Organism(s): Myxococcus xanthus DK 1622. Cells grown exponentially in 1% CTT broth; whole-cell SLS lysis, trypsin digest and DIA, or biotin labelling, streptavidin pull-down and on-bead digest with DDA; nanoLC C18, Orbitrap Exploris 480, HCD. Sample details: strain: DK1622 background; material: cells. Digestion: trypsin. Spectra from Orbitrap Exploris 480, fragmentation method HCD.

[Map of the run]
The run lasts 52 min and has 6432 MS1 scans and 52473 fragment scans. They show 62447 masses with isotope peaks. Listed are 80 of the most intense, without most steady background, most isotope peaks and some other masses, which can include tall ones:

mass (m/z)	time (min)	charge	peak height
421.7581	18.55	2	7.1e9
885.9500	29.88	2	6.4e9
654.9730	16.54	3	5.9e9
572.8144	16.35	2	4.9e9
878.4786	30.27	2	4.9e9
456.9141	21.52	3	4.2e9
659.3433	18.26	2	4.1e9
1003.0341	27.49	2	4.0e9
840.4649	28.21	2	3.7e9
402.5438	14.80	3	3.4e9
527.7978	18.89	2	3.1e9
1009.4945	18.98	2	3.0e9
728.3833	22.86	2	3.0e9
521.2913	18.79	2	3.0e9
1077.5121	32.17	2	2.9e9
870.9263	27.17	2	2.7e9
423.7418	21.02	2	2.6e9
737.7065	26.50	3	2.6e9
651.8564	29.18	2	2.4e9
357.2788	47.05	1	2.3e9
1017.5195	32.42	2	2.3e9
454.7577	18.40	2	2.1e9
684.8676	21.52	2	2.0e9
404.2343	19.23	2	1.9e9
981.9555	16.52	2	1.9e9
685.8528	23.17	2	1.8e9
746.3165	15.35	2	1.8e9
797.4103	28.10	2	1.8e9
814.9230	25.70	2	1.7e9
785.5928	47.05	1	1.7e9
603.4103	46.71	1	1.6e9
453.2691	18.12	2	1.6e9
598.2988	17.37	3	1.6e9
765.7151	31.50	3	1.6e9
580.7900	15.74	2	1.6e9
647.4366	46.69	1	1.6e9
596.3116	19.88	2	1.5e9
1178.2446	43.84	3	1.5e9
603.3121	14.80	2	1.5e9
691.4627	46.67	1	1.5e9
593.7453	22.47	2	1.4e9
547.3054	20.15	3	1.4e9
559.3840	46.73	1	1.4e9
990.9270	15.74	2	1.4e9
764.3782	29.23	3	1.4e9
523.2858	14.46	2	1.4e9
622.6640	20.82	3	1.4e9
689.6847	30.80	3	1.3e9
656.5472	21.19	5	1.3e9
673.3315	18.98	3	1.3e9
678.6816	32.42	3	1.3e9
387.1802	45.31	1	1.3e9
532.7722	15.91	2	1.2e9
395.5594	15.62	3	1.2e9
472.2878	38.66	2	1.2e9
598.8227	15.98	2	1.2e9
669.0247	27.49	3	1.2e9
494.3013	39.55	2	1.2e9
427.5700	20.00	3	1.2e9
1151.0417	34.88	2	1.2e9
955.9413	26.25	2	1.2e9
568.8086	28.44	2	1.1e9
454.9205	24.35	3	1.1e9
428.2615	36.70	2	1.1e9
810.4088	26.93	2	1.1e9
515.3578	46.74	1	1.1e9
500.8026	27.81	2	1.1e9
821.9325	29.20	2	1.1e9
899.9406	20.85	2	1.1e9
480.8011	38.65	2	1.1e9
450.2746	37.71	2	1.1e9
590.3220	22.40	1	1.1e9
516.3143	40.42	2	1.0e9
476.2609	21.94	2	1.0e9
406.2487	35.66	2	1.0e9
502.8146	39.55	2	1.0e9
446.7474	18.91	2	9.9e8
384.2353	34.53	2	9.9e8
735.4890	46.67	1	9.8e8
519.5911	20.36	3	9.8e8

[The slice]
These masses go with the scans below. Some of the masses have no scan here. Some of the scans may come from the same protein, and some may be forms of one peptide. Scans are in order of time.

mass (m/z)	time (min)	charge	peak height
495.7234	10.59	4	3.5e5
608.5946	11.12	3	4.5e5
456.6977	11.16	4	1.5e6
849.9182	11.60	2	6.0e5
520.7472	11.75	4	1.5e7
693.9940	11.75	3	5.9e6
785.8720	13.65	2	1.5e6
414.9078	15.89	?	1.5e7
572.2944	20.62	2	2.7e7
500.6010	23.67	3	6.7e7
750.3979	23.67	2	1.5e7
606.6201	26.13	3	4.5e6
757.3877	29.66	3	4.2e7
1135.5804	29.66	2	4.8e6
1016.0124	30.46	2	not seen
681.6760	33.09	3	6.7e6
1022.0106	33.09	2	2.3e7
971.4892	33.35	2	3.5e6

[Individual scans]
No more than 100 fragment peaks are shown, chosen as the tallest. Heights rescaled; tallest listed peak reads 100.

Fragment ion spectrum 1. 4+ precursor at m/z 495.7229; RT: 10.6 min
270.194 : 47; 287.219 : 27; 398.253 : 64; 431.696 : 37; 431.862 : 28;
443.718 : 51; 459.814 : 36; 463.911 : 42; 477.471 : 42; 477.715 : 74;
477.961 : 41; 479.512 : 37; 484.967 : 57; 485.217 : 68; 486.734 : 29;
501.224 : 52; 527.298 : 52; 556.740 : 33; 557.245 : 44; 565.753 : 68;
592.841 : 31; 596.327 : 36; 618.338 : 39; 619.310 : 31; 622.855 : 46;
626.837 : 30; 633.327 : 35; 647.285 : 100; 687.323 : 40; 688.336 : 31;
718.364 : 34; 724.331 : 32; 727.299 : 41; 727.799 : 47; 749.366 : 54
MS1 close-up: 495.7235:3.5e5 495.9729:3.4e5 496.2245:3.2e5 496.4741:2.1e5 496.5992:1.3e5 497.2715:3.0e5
Proposed sequence: RIQEC(+57.02)YEDHMAEKDR (confident, 99%)
Source protein: Conserved domain protein (MXAN_3796, Q1D5U5)
Annotated peaks:
270.19,b2
398.25,b3
431.86,y10(3+)
443.72,y7(2+)
501.22,y8(2+)
527.30,b4
556.74,y9-H2O(2+)
557.25,y9-NH3(2+)
565.75,y9(2+)
647.29,y10(2+)
687.32,b5
727.30,y11(2+)
727.80,y11(2+) iso1
749.37,y6

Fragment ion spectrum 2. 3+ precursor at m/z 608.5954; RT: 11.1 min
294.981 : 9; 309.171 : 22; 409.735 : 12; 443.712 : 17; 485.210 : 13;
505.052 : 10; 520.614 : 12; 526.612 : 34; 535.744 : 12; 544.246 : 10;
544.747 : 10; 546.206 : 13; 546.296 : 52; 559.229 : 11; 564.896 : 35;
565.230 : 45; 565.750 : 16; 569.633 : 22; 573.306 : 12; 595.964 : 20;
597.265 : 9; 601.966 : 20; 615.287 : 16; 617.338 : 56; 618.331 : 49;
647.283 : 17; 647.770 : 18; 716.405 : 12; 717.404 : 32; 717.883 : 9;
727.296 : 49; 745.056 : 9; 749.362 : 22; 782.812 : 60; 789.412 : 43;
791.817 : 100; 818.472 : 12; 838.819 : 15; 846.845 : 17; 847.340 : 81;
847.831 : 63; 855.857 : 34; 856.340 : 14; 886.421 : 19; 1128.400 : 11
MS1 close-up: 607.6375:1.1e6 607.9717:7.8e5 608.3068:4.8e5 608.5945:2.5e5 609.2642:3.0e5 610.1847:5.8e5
Against scan 1, the neutral mass is about 156.10 Da lighter. Recurring here: that scan's y6, y7(2+), y9(2+), y10(2+) and y11(2+).
Proposed sequence: IQEC(+57.02)YEDHMAEKDR (confident, 99%)
Source protein: Conserved domain protein (MXAN_3796, Q1D5U5)
Annotated peaks:
443.71,y7(2+)
565.75,y9(2+)
647.28,y10(2+)
727.30,y11(2+)
749.36,y6
782.81,y12-H2O(2+)
791.82,y12(2+)
846.85,y13-H2O(2+)
847.34,y13-NH3(2+)
855.86,y13(2+)
886.42,y7

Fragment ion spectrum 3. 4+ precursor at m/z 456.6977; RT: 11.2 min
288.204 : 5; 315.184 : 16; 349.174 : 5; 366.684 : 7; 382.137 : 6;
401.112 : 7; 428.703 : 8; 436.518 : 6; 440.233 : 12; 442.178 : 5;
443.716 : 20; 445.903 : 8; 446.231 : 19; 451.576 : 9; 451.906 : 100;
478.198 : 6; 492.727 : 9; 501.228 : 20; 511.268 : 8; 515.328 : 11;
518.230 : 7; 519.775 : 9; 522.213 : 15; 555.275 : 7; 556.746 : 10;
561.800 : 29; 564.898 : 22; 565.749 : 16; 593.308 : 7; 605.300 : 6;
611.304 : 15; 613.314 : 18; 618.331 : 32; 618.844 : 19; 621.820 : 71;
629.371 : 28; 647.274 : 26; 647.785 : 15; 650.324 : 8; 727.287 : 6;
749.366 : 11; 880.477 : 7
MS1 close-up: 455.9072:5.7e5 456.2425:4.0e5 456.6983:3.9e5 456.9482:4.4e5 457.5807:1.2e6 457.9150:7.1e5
The same neutral mass as scan 2, in a different charge state and at about the same time. Recurring here: that scan's y6, y7(2+), y9(2+), y10(2+) and y11(2+).
Proposed sequence: IQEC(+57.02)YEDHMAEKDR (confident, 99%)
Source protein: Conserved domain protein (MXAN_3796, Q1D5U5)
Annotated peaks:
382.14,int. EDH
443.72,y7(2+)
501.23,y8(2+)
556.75,y9-H2O(2+)
565.75,y9(2+)
618.33,y5
647.27,y10(2+)
727.29,y11(2+)
749.37,y6

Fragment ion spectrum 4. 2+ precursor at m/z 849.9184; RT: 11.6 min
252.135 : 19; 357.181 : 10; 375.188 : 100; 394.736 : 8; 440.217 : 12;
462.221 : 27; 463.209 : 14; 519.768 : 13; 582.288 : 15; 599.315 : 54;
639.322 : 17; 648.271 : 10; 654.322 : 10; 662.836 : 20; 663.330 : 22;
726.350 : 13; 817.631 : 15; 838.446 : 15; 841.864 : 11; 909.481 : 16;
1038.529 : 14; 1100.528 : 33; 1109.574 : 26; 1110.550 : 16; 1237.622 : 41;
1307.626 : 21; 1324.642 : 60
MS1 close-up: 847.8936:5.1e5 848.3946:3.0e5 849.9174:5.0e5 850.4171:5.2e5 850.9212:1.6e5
Proposed sequence: KEAQAAPAAAEAQSPTAS (fairly confident, 90%)
Source protein: Translation initiation factor IF-3 (infC, Q1DES4)
Annotated peaks:
357.18,y4-H2O
375.19,y4
440.22,b4-NH3
462.22,y5
519.77,b11(2+)
582.29,b6-NH3
599.32,b6
654.32,b14-NH3(2+)
662.84,b14(2+)
838.45,b9
909.48,b10
1038.53,b11
1100.53,y12
1109.57,b12
1237.62,b13
1307.63,b14-NH3
1324.64,b14

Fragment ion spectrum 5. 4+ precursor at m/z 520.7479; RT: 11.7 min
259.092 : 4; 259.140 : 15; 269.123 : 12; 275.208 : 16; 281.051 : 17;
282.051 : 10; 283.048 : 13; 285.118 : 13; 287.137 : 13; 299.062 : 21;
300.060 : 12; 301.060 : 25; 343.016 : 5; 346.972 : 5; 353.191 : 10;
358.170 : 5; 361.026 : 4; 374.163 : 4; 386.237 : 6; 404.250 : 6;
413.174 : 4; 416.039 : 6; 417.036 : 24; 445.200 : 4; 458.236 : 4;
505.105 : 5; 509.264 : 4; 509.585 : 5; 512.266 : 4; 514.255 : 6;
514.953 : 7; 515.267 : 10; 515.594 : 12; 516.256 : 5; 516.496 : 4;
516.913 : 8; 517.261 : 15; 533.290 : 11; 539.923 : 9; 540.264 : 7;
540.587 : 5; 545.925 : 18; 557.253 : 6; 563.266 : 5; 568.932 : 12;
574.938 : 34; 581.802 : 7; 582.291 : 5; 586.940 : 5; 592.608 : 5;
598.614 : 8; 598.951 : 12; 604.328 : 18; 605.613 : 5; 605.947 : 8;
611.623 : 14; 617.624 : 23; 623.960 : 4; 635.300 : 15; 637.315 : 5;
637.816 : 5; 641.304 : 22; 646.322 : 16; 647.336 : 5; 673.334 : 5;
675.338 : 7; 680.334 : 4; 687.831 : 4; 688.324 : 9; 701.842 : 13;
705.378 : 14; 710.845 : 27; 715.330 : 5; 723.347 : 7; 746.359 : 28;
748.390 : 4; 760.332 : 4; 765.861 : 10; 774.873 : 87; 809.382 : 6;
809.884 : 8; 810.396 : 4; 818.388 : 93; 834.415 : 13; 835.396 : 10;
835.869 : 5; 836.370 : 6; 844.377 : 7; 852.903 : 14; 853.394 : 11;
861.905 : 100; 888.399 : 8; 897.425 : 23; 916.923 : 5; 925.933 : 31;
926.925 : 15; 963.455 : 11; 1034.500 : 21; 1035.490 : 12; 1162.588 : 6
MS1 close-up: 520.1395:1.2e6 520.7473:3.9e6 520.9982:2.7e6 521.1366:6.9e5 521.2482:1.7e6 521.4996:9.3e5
Proposed sequence: SAAGASSGAEEKAEETAEEKK (confident, 99%)
Source protein: Translation initiation factor IF-3 (infC, Q1DES4)
Annotated peaks:
259.09,int. EE
259.14,a4
269.12,b4-H2O
275.21,y2
287.14,b4
353.19,y6(2+)
358.17,b5
386.24,y3-H2O
404.25,y3
445.20,b6
516.50,precursor-NH3(4+)
516.91,y14(3+)
533.29,y4
545.93,y15(3+)
574.94,y16(3+)
581.80,y10(2+)
598.61,y17(3+)
598.95,y17(3+) iso1
604.33,y5
617.62,y18(3+)
637.32,y11-H2O(2+)
637.82,y11-NH3(2+)
641.30,y19(3+)
646.32,y11(2+)
701.84,y12-H2O(2+)
705.38,y6
710.85,y12(2+)
746.36,y13(2+)
765.86,y14-H2O(2+)
774.87,y14(2+)
809.38,y15-H2O(2+)
809.88,y15-NH3(2+)
818.39,y15(2+)
834.42,y7
852.90,y16-H2O(2+)
853.39,y16-NH3(2+)
861.91,y16(2+)
897.43,y17(2+)
916.92,y18-H2O(2+)
925.93,y18(2+)
963.46,y8
1034.50,y9
1162.59,y10

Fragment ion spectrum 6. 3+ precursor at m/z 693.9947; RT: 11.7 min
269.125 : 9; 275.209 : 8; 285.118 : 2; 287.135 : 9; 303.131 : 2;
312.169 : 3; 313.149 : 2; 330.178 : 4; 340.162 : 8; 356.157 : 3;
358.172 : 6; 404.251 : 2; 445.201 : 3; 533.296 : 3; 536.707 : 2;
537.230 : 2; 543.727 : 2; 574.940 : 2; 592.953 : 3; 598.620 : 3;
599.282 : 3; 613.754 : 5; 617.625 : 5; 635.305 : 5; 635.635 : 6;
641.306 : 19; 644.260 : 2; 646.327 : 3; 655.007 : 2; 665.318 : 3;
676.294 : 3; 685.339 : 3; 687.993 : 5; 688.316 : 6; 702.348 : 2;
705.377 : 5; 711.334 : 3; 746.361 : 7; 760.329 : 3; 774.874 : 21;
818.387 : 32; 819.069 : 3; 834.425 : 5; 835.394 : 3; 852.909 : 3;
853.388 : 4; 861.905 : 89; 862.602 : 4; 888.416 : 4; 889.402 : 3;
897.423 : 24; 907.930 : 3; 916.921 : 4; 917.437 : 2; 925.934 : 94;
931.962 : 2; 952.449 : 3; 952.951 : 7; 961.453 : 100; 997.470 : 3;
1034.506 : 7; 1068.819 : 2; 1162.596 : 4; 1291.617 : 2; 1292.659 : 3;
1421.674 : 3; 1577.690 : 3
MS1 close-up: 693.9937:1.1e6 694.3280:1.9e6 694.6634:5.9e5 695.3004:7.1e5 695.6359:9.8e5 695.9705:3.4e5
Same neutral mass as scan 5, in a different charge state and at about the same time. The peaks in common include scan 5's y13(2+), y14(2+), y15(2+), y16(2+), y17(2+), y18(2+), y18(3+) and y19(3+).
Proposed sequence: SAAGASSGAEEKAEETAEEKK (confident, 99%)
Source protein: Translation initiation factor IF-3 (infC, Q1DES4)
Annotated peaks:
269.13,b4-H2O
275.21,y2
287.14,b4
303.13,int. GASS
330.18,a5
340.16,b5-H2O
358.17,b5
404.25,y3
445.20,b6
533.30,y4
617.63,y18(3+)
641.31,y19(3+)
646.33,y11(2+)
687.99,precursor-H2O(3+)
688.32,precursor-NH3(3+)
705.38,y6
746.36,y13(2+)
774.87,y14(2+)
818.39,y15(2+)
834.43,y7
853.39,y16-NH3(2+)
861.91,y16(2+)
888.42,y17-H2O(2+)
897.42,y17(2+)
925.93,y18(2+)
952.45,y19-H2O(2+)
952.95,y19-H2O(2+) iso1
961.45,y19(2+)
1034.51,y9
1162.60,y10

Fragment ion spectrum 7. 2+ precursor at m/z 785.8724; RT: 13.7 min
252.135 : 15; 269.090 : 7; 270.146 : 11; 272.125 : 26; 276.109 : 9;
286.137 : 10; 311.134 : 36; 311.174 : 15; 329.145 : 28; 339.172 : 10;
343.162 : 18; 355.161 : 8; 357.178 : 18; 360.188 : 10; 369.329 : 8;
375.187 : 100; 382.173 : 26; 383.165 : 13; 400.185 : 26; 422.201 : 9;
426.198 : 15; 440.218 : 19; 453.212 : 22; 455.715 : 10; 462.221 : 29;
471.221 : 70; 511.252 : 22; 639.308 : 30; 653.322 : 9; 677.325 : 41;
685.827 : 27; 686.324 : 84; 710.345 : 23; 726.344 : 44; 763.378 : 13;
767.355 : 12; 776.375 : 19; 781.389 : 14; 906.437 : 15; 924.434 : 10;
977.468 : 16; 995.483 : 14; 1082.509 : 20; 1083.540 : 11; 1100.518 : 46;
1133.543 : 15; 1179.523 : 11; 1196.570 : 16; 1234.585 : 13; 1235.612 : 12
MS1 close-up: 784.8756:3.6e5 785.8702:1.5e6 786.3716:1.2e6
Against scan 4, the neutral mass is about 128.09 Da lighter. Recurring here: scan 4's y4, y5 and y12. Shifted by that mass: scan 4's b6 to 471.22 (b5 here), b9 to 710.35 (b8 here), b10 to 781.39 (b9 here), b14 to 1196.57 (b13 here).
Proposed sequence: EAQAAPAAAEAQSPTAS (confident, 99%)
Source protein: Translation initiation factor IF-3 (infC, Q1DES4)
Annotated peaks:
252.14,int. PTA-H2O
270.15,int. PTA
272.13,int. AAE
311.13,b3-H2O
311.17,int. AAPA
329.15,b3
343.16,int. AAAE
357.18,y4-H2O
375.19,y4
382.17,b4-H2O
400.19,b4
453.21,b5-H2O
462.22,y5
471.22,b5
511.25,int. PAAAEA
639.31,b7
710.35,b8
763.38,b9-H2O
781.39,b9
1082.51,y12-H2O
1100.52,y12
1179.52,b13-NH3
1196.57,b13

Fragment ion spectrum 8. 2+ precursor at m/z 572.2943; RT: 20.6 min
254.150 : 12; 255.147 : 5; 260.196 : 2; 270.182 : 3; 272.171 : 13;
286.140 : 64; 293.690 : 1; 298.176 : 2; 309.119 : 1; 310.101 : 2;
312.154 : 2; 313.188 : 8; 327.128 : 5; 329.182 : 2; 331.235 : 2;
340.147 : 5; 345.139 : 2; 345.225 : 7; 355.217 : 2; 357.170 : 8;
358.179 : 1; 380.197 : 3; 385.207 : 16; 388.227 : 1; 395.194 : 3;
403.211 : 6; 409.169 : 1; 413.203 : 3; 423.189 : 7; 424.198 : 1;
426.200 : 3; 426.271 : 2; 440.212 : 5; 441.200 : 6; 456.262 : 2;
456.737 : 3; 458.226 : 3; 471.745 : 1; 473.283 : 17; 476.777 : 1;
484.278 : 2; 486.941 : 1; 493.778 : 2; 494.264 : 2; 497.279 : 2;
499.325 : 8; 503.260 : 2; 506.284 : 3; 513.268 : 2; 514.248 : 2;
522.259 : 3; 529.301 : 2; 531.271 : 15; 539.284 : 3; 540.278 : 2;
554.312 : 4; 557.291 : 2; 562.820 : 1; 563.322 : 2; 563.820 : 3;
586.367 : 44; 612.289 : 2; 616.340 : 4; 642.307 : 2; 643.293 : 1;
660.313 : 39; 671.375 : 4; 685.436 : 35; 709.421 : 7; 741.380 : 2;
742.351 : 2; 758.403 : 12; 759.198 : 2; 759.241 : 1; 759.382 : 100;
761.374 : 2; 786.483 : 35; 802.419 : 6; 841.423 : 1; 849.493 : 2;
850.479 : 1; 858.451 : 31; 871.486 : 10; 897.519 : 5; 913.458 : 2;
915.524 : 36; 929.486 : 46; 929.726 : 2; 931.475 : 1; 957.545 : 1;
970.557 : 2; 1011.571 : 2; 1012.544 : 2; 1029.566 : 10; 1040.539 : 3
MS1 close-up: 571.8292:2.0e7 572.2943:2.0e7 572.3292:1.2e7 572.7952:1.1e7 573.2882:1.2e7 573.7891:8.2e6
Proposed sequence: DVAVVEQMPR (confident, 99%)
Source protein: Translation initiation factor IF-3 (infC, Q1DES4)
Annotated peaks:
255.15,y2-NH3
270.18,int. VAV
272.17,y2
286.14,b3
380.20,y6(2+)
385.21,b4
403.21,y3
456.74,y8-NH3(2+)
484.28,b5
514.25,y4-NH3
531.27,y4
642.31,y5-H2O
643.29,y5-NH3
660.31,y5
741.38,b7
742.35,y6-NH3
759.38,y6
841.42,y7-NH3
858.45,y7
929.49,y8
Probable second peptide in the scan: LNETVIQVAR (2+, m/z 571.83): y3 345.23, b4 458.23, y4 473.28, b5 557.29, y5 586.37, y6 685.44, y7 786.48, y8 915.52, y9 1029.57

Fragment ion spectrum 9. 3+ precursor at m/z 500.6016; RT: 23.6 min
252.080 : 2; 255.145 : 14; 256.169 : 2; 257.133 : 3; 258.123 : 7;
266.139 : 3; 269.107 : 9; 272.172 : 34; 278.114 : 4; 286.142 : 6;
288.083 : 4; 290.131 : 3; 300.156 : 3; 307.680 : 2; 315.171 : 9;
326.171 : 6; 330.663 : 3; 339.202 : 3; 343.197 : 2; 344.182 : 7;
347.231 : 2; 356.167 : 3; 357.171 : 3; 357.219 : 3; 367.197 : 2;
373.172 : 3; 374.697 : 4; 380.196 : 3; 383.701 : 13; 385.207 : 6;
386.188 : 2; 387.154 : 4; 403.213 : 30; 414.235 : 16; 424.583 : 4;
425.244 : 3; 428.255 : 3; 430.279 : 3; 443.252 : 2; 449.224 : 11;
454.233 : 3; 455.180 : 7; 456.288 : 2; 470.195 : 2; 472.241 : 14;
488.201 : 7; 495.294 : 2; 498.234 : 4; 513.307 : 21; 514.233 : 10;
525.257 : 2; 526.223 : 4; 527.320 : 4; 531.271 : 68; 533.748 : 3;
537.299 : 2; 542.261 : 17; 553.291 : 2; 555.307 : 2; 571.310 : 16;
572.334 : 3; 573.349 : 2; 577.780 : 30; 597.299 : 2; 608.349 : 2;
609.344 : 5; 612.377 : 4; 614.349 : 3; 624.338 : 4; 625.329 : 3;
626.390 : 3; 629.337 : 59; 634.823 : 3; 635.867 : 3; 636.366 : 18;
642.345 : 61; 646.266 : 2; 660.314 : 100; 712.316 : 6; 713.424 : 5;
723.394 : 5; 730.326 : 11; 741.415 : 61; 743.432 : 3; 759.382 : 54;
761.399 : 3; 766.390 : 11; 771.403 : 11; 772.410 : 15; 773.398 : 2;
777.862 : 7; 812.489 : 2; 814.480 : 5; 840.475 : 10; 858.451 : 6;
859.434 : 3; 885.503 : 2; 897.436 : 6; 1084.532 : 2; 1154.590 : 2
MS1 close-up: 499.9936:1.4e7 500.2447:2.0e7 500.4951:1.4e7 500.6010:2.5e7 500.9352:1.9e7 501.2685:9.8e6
Compared with scan 8, this peptide measures about 356.21 Da heavier. Recurring here: that scan's y2, y3, y4, y5, y6, y6(2+) and y7. Shifted by that mass: scan 8's b3 to 642.35 (b6 here), b4 to 741.42 (b7 here), b5 to 840.48 (b8 here).
Proposed sequence: DLKDVAVVEQMPR (confident, 99%)
Source protein: Translation initiation factor IF-3 (infC, Q1DES4)
Annotated peaks:
255.15,y2-NH3
266.14,y4(2+)
272.17,y2
286.14,int. DVA
330.66,y5(2+)
339.20,b3-H2O
343.20,int. KDV
380.20,y6(2+)
385.21,int. DVAV
386.19,y3-NH3
403.21,y3
414.24,int. KDVA
454.23,b4-H2O
472.24,b4
531.27,y4
571.31,b5
614.35,a6
624.34,b6-H2O
642.35,b6
660.31,y5
713.42,a7
741.42,b7
759.38,y6
812.49,a8
840.48,b8
858.45,y7
Probable second peptide in the scan: IETVGDDIAWMHPGKDGR (4+, m/z 500.00): b3 344.18, b4 443.25, y6 629.34, b7 730.33, y8 897.44

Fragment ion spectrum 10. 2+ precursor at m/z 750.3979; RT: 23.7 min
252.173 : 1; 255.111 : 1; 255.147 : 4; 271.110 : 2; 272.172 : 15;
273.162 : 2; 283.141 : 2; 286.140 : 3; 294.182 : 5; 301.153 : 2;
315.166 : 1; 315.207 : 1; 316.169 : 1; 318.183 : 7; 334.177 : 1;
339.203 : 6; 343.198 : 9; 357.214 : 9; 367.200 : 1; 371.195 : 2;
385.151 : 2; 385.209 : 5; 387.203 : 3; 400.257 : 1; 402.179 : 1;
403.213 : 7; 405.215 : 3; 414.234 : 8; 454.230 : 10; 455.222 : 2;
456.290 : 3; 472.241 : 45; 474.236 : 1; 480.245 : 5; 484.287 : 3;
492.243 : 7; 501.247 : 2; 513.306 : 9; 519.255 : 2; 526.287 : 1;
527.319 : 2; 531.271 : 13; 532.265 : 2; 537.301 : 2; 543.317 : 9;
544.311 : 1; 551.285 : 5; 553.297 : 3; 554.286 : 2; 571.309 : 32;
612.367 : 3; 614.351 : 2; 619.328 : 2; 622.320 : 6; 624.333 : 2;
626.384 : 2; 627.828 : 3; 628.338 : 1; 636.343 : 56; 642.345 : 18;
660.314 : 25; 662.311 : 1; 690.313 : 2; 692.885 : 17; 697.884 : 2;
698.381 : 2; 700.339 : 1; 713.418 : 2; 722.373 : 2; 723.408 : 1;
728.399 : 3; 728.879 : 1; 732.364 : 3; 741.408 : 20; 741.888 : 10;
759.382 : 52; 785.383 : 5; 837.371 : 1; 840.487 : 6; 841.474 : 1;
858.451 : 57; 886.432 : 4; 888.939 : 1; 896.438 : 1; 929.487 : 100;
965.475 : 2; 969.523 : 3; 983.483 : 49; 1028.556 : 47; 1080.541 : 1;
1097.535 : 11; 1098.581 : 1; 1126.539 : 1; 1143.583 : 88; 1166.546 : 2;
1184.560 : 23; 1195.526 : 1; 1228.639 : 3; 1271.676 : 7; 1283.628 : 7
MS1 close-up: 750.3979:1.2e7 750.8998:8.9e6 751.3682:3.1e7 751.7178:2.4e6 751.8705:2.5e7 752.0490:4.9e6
The same neutral mass as scan 9, in a different charge state and at about the same time. The peaks in common include that scan's b7, b8, y2, y3, y4, y5, y6 and y7.
Proposed sequence: DLKDVAVVEQMPR (confident, 99%)
Source protein: Translation initiation factor IF-3 (infC, Q1DES4)
Annotated peaks:
255.15,y2-NH3
272.17,y2
286.14,int. DVA
339.20,b3-H2O
343.20,int. KDV
357.21,b3
385.21,int. DVAV
403.21,y3
414.23,int. KDVA
454.23,b4-H2O
472.24,b4
531.27,y4
543.32,a5
553.30,b5-H2O
554.29,b5-NH3
571.31,b5
614.35,a6
624.33,b6-H2O
627.83,y11-NH3(2+)
636.34,y11(2+)
642.35,b6
660.31,y5
692.89,y12(2+)
713.42,a7
723.41,b7-H2O
741.41,b7
741.89,precursor-NH3(2+)
759.38,y6
840.49,b8
858.45,y7
929.49,y8
969.52,b9
1028.56,y9
1143.58,y10
1271.68,y11

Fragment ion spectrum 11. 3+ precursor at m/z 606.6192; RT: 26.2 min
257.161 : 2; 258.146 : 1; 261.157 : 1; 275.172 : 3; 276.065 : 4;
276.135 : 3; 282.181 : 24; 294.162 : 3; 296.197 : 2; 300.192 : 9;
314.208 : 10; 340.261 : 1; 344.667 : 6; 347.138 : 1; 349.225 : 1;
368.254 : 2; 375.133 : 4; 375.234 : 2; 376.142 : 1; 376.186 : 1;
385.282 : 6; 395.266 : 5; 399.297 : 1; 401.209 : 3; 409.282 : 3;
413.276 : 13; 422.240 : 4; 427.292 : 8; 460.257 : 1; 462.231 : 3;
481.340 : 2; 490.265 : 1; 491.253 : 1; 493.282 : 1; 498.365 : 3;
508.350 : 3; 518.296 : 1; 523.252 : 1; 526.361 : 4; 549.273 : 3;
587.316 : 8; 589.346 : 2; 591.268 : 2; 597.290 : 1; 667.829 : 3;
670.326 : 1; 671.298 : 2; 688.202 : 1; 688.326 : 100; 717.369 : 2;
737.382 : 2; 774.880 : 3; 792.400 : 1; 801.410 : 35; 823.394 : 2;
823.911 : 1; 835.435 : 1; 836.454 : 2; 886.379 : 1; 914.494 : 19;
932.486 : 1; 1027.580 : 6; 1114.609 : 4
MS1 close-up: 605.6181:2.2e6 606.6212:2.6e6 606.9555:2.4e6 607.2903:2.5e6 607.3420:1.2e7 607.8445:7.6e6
Proposed sequence: DGPDVDRMPFTPDSIR (fairly confident, 90%)
Source protein: Conserved domain protein (MXAN_3796, Q1D5U5)
Annotated peaks:
294.16,y5(2+)
375.23,y3
490.27,y4
523.25,y9-H2O(2+)
549.27,y14(3+)
587.32,y5
667.83,y11(2+)
717.37,y12(2+)
774.88,y13(2+)
823.39,y14(2+)
835.44,y7
886.38,b8
932.49,y8
Probable second peptide in the scan: VSLLLPEGTER (2+, m/z 607.34): b3 300.19, b4 413.28, y4 462.23, b5 526.36, y6 688.33, y7 801.41, y8 914.49, y9 1027.58, y10 1114.61

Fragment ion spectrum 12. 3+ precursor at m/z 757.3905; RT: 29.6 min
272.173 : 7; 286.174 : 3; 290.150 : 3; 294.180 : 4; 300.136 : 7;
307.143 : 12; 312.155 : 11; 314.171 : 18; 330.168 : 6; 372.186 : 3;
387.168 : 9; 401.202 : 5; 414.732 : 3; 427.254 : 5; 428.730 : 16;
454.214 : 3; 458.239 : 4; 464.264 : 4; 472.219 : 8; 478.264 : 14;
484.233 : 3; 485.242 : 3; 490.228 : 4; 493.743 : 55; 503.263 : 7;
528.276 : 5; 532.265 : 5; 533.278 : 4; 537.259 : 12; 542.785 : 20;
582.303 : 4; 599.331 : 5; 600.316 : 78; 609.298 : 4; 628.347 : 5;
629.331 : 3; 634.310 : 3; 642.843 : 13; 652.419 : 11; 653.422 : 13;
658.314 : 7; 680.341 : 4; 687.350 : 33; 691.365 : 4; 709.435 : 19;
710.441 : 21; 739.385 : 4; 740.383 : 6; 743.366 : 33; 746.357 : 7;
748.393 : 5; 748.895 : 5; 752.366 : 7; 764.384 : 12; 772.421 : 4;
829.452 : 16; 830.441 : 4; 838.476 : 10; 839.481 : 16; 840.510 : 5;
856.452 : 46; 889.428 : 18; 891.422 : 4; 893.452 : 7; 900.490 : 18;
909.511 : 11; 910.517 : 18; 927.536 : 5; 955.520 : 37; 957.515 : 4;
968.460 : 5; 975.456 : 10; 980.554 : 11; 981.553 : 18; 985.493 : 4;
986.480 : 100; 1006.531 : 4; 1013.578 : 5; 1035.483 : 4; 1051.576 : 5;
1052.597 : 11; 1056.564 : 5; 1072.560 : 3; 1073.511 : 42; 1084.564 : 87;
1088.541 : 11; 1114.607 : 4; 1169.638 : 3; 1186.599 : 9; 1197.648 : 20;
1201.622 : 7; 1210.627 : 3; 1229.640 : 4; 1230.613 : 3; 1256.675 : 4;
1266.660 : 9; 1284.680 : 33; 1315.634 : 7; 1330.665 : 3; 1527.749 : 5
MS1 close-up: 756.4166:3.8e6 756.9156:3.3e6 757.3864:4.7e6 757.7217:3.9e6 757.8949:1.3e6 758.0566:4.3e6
Proposed sequence: ARTEGLDLVEISPMASPPVC(+57.02)K (confident, 99%)
Source protein: Translation initiation factor IF-3 (infC, Q1DES4)
Annotated peaks:
294.18,int. PPV
300.14,int. PMA
307.14,y2
312.16,int. EIS-H2O
330.17,int. EIS
372.19,b7(2+)
387.17,int. SPMA
401.20,int. TEGL
428.73,b8(2+)
454.21,int. PPVC(+57.02)
458.24,b4
478.26,b9(2+)
493.74,y9(2+)
503.26,y4
537.26,y10(2+)
542.79,b10(2+)
599.33,b11(2+)
600.32,y5
628.35,b6
642.84,b12(2+)
687.35,y6
691.37,b13(2+)
740.38,y7-H2O
743.37,b7
856.45,b8
889.43,y8
955.52,b9
968.46,y9-H2O
986.48,y9
1056.56,a10
1073.51,y10
1084.56,b10
1186.60,y11
1197.65,b11
1266.66,b12-H2O
1284.68,b12
1315.63,y12
Probable second peptide in the scan: ALEFAAAEGPPALVR (2+, m/z 756.41): b3 314.17, y7 709.44, y8 838.48, y9 909.51, y10 980.55

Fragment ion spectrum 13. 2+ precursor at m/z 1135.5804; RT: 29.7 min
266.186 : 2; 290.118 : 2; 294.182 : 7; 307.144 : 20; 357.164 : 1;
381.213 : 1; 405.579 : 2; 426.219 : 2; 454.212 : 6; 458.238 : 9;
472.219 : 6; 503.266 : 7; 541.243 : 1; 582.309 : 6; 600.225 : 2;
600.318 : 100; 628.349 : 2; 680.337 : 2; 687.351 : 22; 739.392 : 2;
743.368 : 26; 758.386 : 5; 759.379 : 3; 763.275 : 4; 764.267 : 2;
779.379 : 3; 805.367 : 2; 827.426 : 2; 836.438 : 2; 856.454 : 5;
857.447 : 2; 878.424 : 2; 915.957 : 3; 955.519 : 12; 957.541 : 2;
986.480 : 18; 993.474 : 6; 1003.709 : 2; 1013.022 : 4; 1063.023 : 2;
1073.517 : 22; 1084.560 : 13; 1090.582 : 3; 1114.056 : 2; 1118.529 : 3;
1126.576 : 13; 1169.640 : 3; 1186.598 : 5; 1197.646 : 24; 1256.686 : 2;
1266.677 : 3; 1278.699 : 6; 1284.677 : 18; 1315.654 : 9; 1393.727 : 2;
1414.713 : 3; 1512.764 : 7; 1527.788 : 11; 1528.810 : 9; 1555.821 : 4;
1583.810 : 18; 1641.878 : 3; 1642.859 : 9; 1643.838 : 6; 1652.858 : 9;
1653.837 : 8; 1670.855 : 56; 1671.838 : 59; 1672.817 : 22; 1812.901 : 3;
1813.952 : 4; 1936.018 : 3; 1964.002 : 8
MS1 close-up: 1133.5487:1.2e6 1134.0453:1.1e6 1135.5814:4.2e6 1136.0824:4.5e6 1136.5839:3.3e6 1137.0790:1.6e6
The same neutral mass as scan 12, at another charge and at about the same time. The peaks in common include scan 12's y2, y4, y5, y6, y9, y10, y11 and y12.
Proposed sequence: ARTEGLDLVEISPMASPPVC(+57.02)K (confident, 99%)
Source protein: Translation initiation factor IF-3 (infC, Q1DES4)
Annotated peaks:
290.12,y2-NH3
294.18,int. PPV
307.14,y2
381.21,int. SPPV
454.21,int. PPVC(+57.02)
458.24,b4
503.27,y4
600.32,y5
628.35,b6
687.35,y6
743.37,b7
758.39,y7
856.45,b8
955.52,b9
986.48,y9
1073.52,y10
1084.56,b10
1126.58,precursor-H2O(2+)
1186.60,y11
1197.65,b11
1256.69,a12
1266.68,b12-H2O
1284.68,b12
1315.65,y12
1414.71,y13
1512.76,b14
1527.79,y14
1555.82,a15
1583.81,b15
1653.84,b16-NH3
1670.86,b16
1812.90,y17
1936.02,a19
1964.00,b19

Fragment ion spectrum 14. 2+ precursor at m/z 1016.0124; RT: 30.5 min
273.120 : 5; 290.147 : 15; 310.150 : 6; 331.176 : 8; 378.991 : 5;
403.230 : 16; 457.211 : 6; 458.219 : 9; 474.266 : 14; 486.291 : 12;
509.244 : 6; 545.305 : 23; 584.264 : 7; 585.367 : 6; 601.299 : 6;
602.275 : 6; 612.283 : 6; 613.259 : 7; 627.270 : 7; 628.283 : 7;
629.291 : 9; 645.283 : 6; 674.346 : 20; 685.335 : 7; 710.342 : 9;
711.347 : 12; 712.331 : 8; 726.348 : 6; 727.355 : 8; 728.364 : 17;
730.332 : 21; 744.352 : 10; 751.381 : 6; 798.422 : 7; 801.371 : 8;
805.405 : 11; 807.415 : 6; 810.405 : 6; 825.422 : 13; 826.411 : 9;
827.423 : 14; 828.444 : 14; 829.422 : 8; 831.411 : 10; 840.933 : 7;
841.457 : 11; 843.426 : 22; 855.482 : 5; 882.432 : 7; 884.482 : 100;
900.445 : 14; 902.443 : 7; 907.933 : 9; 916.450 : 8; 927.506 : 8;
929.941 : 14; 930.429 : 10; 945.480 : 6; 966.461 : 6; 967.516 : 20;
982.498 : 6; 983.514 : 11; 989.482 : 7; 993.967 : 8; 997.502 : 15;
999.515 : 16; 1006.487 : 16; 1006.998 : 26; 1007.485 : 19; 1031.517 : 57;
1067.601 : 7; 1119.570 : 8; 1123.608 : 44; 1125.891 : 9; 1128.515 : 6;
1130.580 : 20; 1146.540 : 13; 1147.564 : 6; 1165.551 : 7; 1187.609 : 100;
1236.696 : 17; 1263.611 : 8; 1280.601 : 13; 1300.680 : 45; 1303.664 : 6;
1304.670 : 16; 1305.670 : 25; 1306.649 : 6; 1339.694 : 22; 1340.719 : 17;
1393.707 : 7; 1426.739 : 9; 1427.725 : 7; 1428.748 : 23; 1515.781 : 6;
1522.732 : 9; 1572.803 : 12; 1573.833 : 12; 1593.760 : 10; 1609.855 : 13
Proposed sequence: VVGSDGSQLGVM(+15.99)PLEAALDR at M+1 (confident, 99%)
Source protein: Translation initiation factor IF-3 (infC, Q1DES4)
Annotated peaks:
273.12,y2-NH3
290.15,y2
403.23,y3
458.22,b5
474.27,y4
545.31,y5
584.26,b7-H2O
602.28,b7
674.35,y6
712.33,b8-H2O
730.33,b8
825.42,b9-H2O
843.43,b9
882.43,b10-H2O
884.48,y8
900.45,b10
907.93,y18-NH3(2+)
916.45,y18(2+)
967.52,y9-CH4SO
982.50,b11-NH3
983.51,precursor-CH4SO(2+)
999.52,b11
1007.00,precursor-NH3(2+)
1031.52,y9
1123.61,y11-CH4SO
1128.52,b12-H2O
1130.58,y10
1146.54,b12
1187.61,y11
1236.70,y12-CH4SO
1300.68,y12
1428.75,y13
1515.78,y14
1572.80,y15

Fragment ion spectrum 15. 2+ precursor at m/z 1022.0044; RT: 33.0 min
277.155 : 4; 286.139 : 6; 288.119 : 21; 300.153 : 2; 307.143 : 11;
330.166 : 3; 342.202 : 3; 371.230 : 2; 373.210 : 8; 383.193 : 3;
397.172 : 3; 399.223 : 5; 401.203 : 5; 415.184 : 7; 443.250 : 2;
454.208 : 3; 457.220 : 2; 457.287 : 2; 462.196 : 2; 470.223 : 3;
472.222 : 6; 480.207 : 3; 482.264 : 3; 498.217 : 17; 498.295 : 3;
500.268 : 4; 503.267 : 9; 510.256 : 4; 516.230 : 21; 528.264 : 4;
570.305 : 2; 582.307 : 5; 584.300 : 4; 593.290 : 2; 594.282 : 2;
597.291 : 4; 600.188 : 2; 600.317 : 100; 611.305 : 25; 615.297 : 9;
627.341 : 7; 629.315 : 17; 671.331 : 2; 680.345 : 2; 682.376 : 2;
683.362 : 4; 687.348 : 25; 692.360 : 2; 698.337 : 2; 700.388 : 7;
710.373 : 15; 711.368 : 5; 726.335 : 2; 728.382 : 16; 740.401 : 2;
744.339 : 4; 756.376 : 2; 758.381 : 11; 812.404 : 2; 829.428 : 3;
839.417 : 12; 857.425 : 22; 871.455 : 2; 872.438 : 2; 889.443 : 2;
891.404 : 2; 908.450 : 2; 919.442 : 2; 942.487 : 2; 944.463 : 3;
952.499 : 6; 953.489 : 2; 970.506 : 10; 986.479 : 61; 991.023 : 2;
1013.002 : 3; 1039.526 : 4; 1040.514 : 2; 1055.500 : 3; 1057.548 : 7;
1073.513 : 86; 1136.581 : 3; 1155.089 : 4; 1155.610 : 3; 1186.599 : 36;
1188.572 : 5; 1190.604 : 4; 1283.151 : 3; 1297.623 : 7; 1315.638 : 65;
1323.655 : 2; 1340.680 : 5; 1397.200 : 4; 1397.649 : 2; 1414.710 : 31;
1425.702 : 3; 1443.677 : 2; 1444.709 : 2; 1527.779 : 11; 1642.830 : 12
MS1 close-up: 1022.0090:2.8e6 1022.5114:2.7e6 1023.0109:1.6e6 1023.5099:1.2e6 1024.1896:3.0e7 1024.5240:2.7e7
Against scan 13, the neutral mass is about 227.15 Da lighter. The peaks in common include scan 13's y6, y7, y9, y10, y11, y12, y13 and y14. Moved by the same mass: scan 13's b6 to 401.20 (b4 here), b8 to 629.32 (b6 here), b9 to 728.38 (b7 here), b10 to 857.43 (b8 here), b11 to 970.51 (b9 here).
Proposed sequence: TEGLDLVEISPMASPPVC(+57.02)K (fairly confident, 90%)
Source protein: Translation initiation factor IF-3 (infC, Q1DES4)
Annotated peaks:
286.14,int. GLD
288.12,b3
300.15,int. EGL
307.14,y2
330.17,int. EIS
342.20,int. LDL
373.21,a4
383.19,b4-H2O
399.22,int. GLDL
401.20,b4
415.18,int. EGLD
498.22,b5-H2O
503.27,y4
516.23,b5
600.32,y5
611.31,b6-H2O
629.32,b6
687.35,y6
700.39,a7
710.37,b7-H2O
728.38,b7
758.38,y7
829.43,a8
839.42,b8-H2O
857.43,b8
952.50,b9-H2O
970.51,b9
986.48,y9
1013.00,precursor-H2O(2+)
1039.53,b10-H2O
1055.50,y10-H2O
1057.55,b10
1073.51,y10
1136.58,b11-H2O
1186.60,y11
1297.62,y12-H2O
1315.64,y12
1414.71,y13
1425.70,b14-H2O
1527.78,y14
1642.83,y15

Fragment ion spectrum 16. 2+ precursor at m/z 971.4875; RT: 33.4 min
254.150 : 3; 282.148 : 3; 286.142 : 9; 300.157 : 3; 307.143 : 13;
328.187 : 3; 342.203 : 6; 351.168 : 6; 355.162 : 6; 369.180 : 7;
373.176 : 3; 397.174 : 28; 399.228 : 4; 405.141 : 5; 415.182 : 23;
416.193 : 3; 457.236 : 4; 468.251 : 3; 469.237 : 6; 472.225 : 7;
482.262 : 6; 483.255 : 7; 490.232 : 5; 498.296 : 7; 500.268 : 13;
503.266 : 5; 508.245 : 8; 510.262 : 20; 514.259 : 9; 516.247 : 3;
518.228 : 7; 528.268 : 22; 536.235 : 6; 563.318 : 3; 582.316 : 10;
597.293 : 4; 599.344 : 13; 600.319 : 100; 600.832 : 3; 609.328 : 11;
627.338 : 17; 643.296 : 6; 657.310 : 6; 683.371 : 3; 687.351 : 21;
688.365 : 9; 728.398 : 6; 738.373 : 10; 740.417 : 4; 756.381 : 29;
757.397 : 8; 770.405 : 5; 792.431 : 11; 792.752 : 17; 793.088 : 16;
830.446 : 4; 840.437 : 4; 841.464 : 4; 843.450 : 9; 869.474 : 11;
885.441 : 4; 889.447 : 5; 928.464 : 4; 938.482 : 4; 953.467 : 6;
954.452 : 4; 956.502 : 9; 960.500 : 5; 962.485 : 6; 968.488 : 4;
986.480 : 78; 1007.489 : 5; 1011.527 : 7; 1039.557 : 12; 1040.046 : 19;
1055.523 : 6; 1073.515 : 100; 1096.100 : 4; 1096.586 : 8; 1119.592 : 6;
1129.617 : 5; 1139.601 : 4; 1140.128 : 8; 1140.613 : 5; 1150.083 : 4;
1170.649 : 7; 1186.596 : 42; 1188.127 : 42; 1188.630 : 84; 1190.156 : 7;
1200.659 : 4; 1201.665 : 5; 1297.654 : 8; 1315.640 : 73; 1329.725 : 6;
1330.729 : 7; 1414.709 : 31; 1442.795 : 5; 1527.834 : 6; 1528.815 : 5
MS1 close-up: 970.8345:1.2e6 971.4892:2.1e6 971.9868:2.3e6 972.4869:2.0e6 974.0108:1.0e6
Against scan 15, the neutral mass is about 101.03 Da lighter. The peaks in common include that scan's y4, y5, y6, y9, y10, y11, y12 and y13. Moved by the same mass: scan 15's b6 to 528.27 (b5 here), b7 to 627.34 (b6 here), b8 to 756.38 (b7 here), b9 to 869.47 (b8 here), b10 to 956.50 (b9 here).
Proposed sequence: EGLDLVEISPMASPPVC(+57.02)K (confident, 99%)
Source protein: Translation initiation factor IF-3 (infC, Q1DES4)
Annotated peaks:
282.15,b3-H2O
286.14,int. GLD
300.16,b3
307.14,y2
328.19,int. DLV
342.20,int. LDL
397.17,b4-H2O
399.23,int. GLDL
415.18,b4
503.27,y4
510.26,b5-H2O
528.27,b5
599.34,a6
600.32,y5
609.33,b6-H2O
627.34,b6
687.35,y6
738.37,b7-H2O
756.38,b7
841.46,a8
869.47,b8
938.48,b9-H2O
956.50,b9
962.49,precursor-H2O(2+)
986.48,y9
1073.52,y10
1186.60,y11
1315.64,y12
1414.71,y13

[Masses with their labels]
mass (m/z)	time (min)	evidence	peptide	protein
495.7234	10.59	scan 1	RIQEC(+57.02)YEDHMAEKDR	Conserved domain protein (Q1D5U5)
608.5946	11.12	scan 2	IQEC(+57.02)YEDHMAEKDR	Conserved domain protein (Q1D5U5)
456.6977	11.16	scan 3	IQEC(+57.02)YEDHMAEKDR	Conserved domain protein (Q1D5U5)
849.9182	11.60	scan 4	KEAQAAPAAAEAQSPTAS	infC
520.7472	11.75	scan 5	SAAGASSGAEEKAEETAEEKK	infC
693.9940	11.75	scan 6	SAAGASSGAEEKAEETAEEKK	infC
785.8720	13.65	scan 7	EAQAAPAAAEAQSPTAS	infC
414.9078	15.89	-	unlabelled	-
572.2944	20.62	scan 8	DVAVVEQMPR	infC
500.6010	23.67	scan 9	DLKDVAVVEQMPR	infC
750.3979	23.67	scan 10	DLKDVAVVEQMPR	infC
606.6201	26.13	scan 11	DGPDVDRMPFTPDSIR	Conserved domain protein (Q1D5U5)
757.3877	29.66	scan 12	ARTEGLDLVEISPMASPPVC(+57.02)K	infC
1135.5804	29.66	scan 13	ARTEGLDLVEISPMASPPVC(+57.02)K	infC
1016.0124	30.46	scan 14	VVGSDGSQLGVM(+15.99)PLEAALDR at M+1	infC
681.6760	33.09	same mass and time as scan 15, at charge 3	TEGLDLVEISPMASPPVC(+57.02)K	infC
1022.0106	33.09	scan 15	TEGLDLVEISPMASPPVC(+57.02)K	infC
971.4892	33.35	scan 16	EGLDLVEISPMASPPVC(+57.02)K	infC

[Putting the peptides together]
- Scans 1, 2, 3 and 11: 3 peptides of Conserved domain protein (MXAN_3796, Q1D5U5). These scans cover residues 43-58 and 67-81 of its 150 residues.
- Scans 4, 5, 6, 7, 8, 9, 10, 12, 13, 14, 15 and 16: 9 peptides of Translation initiation factor IF-3 (infC, Q1DES4). These scans cover residues 28-68, 153-165 and 210-247 of its 247 residues.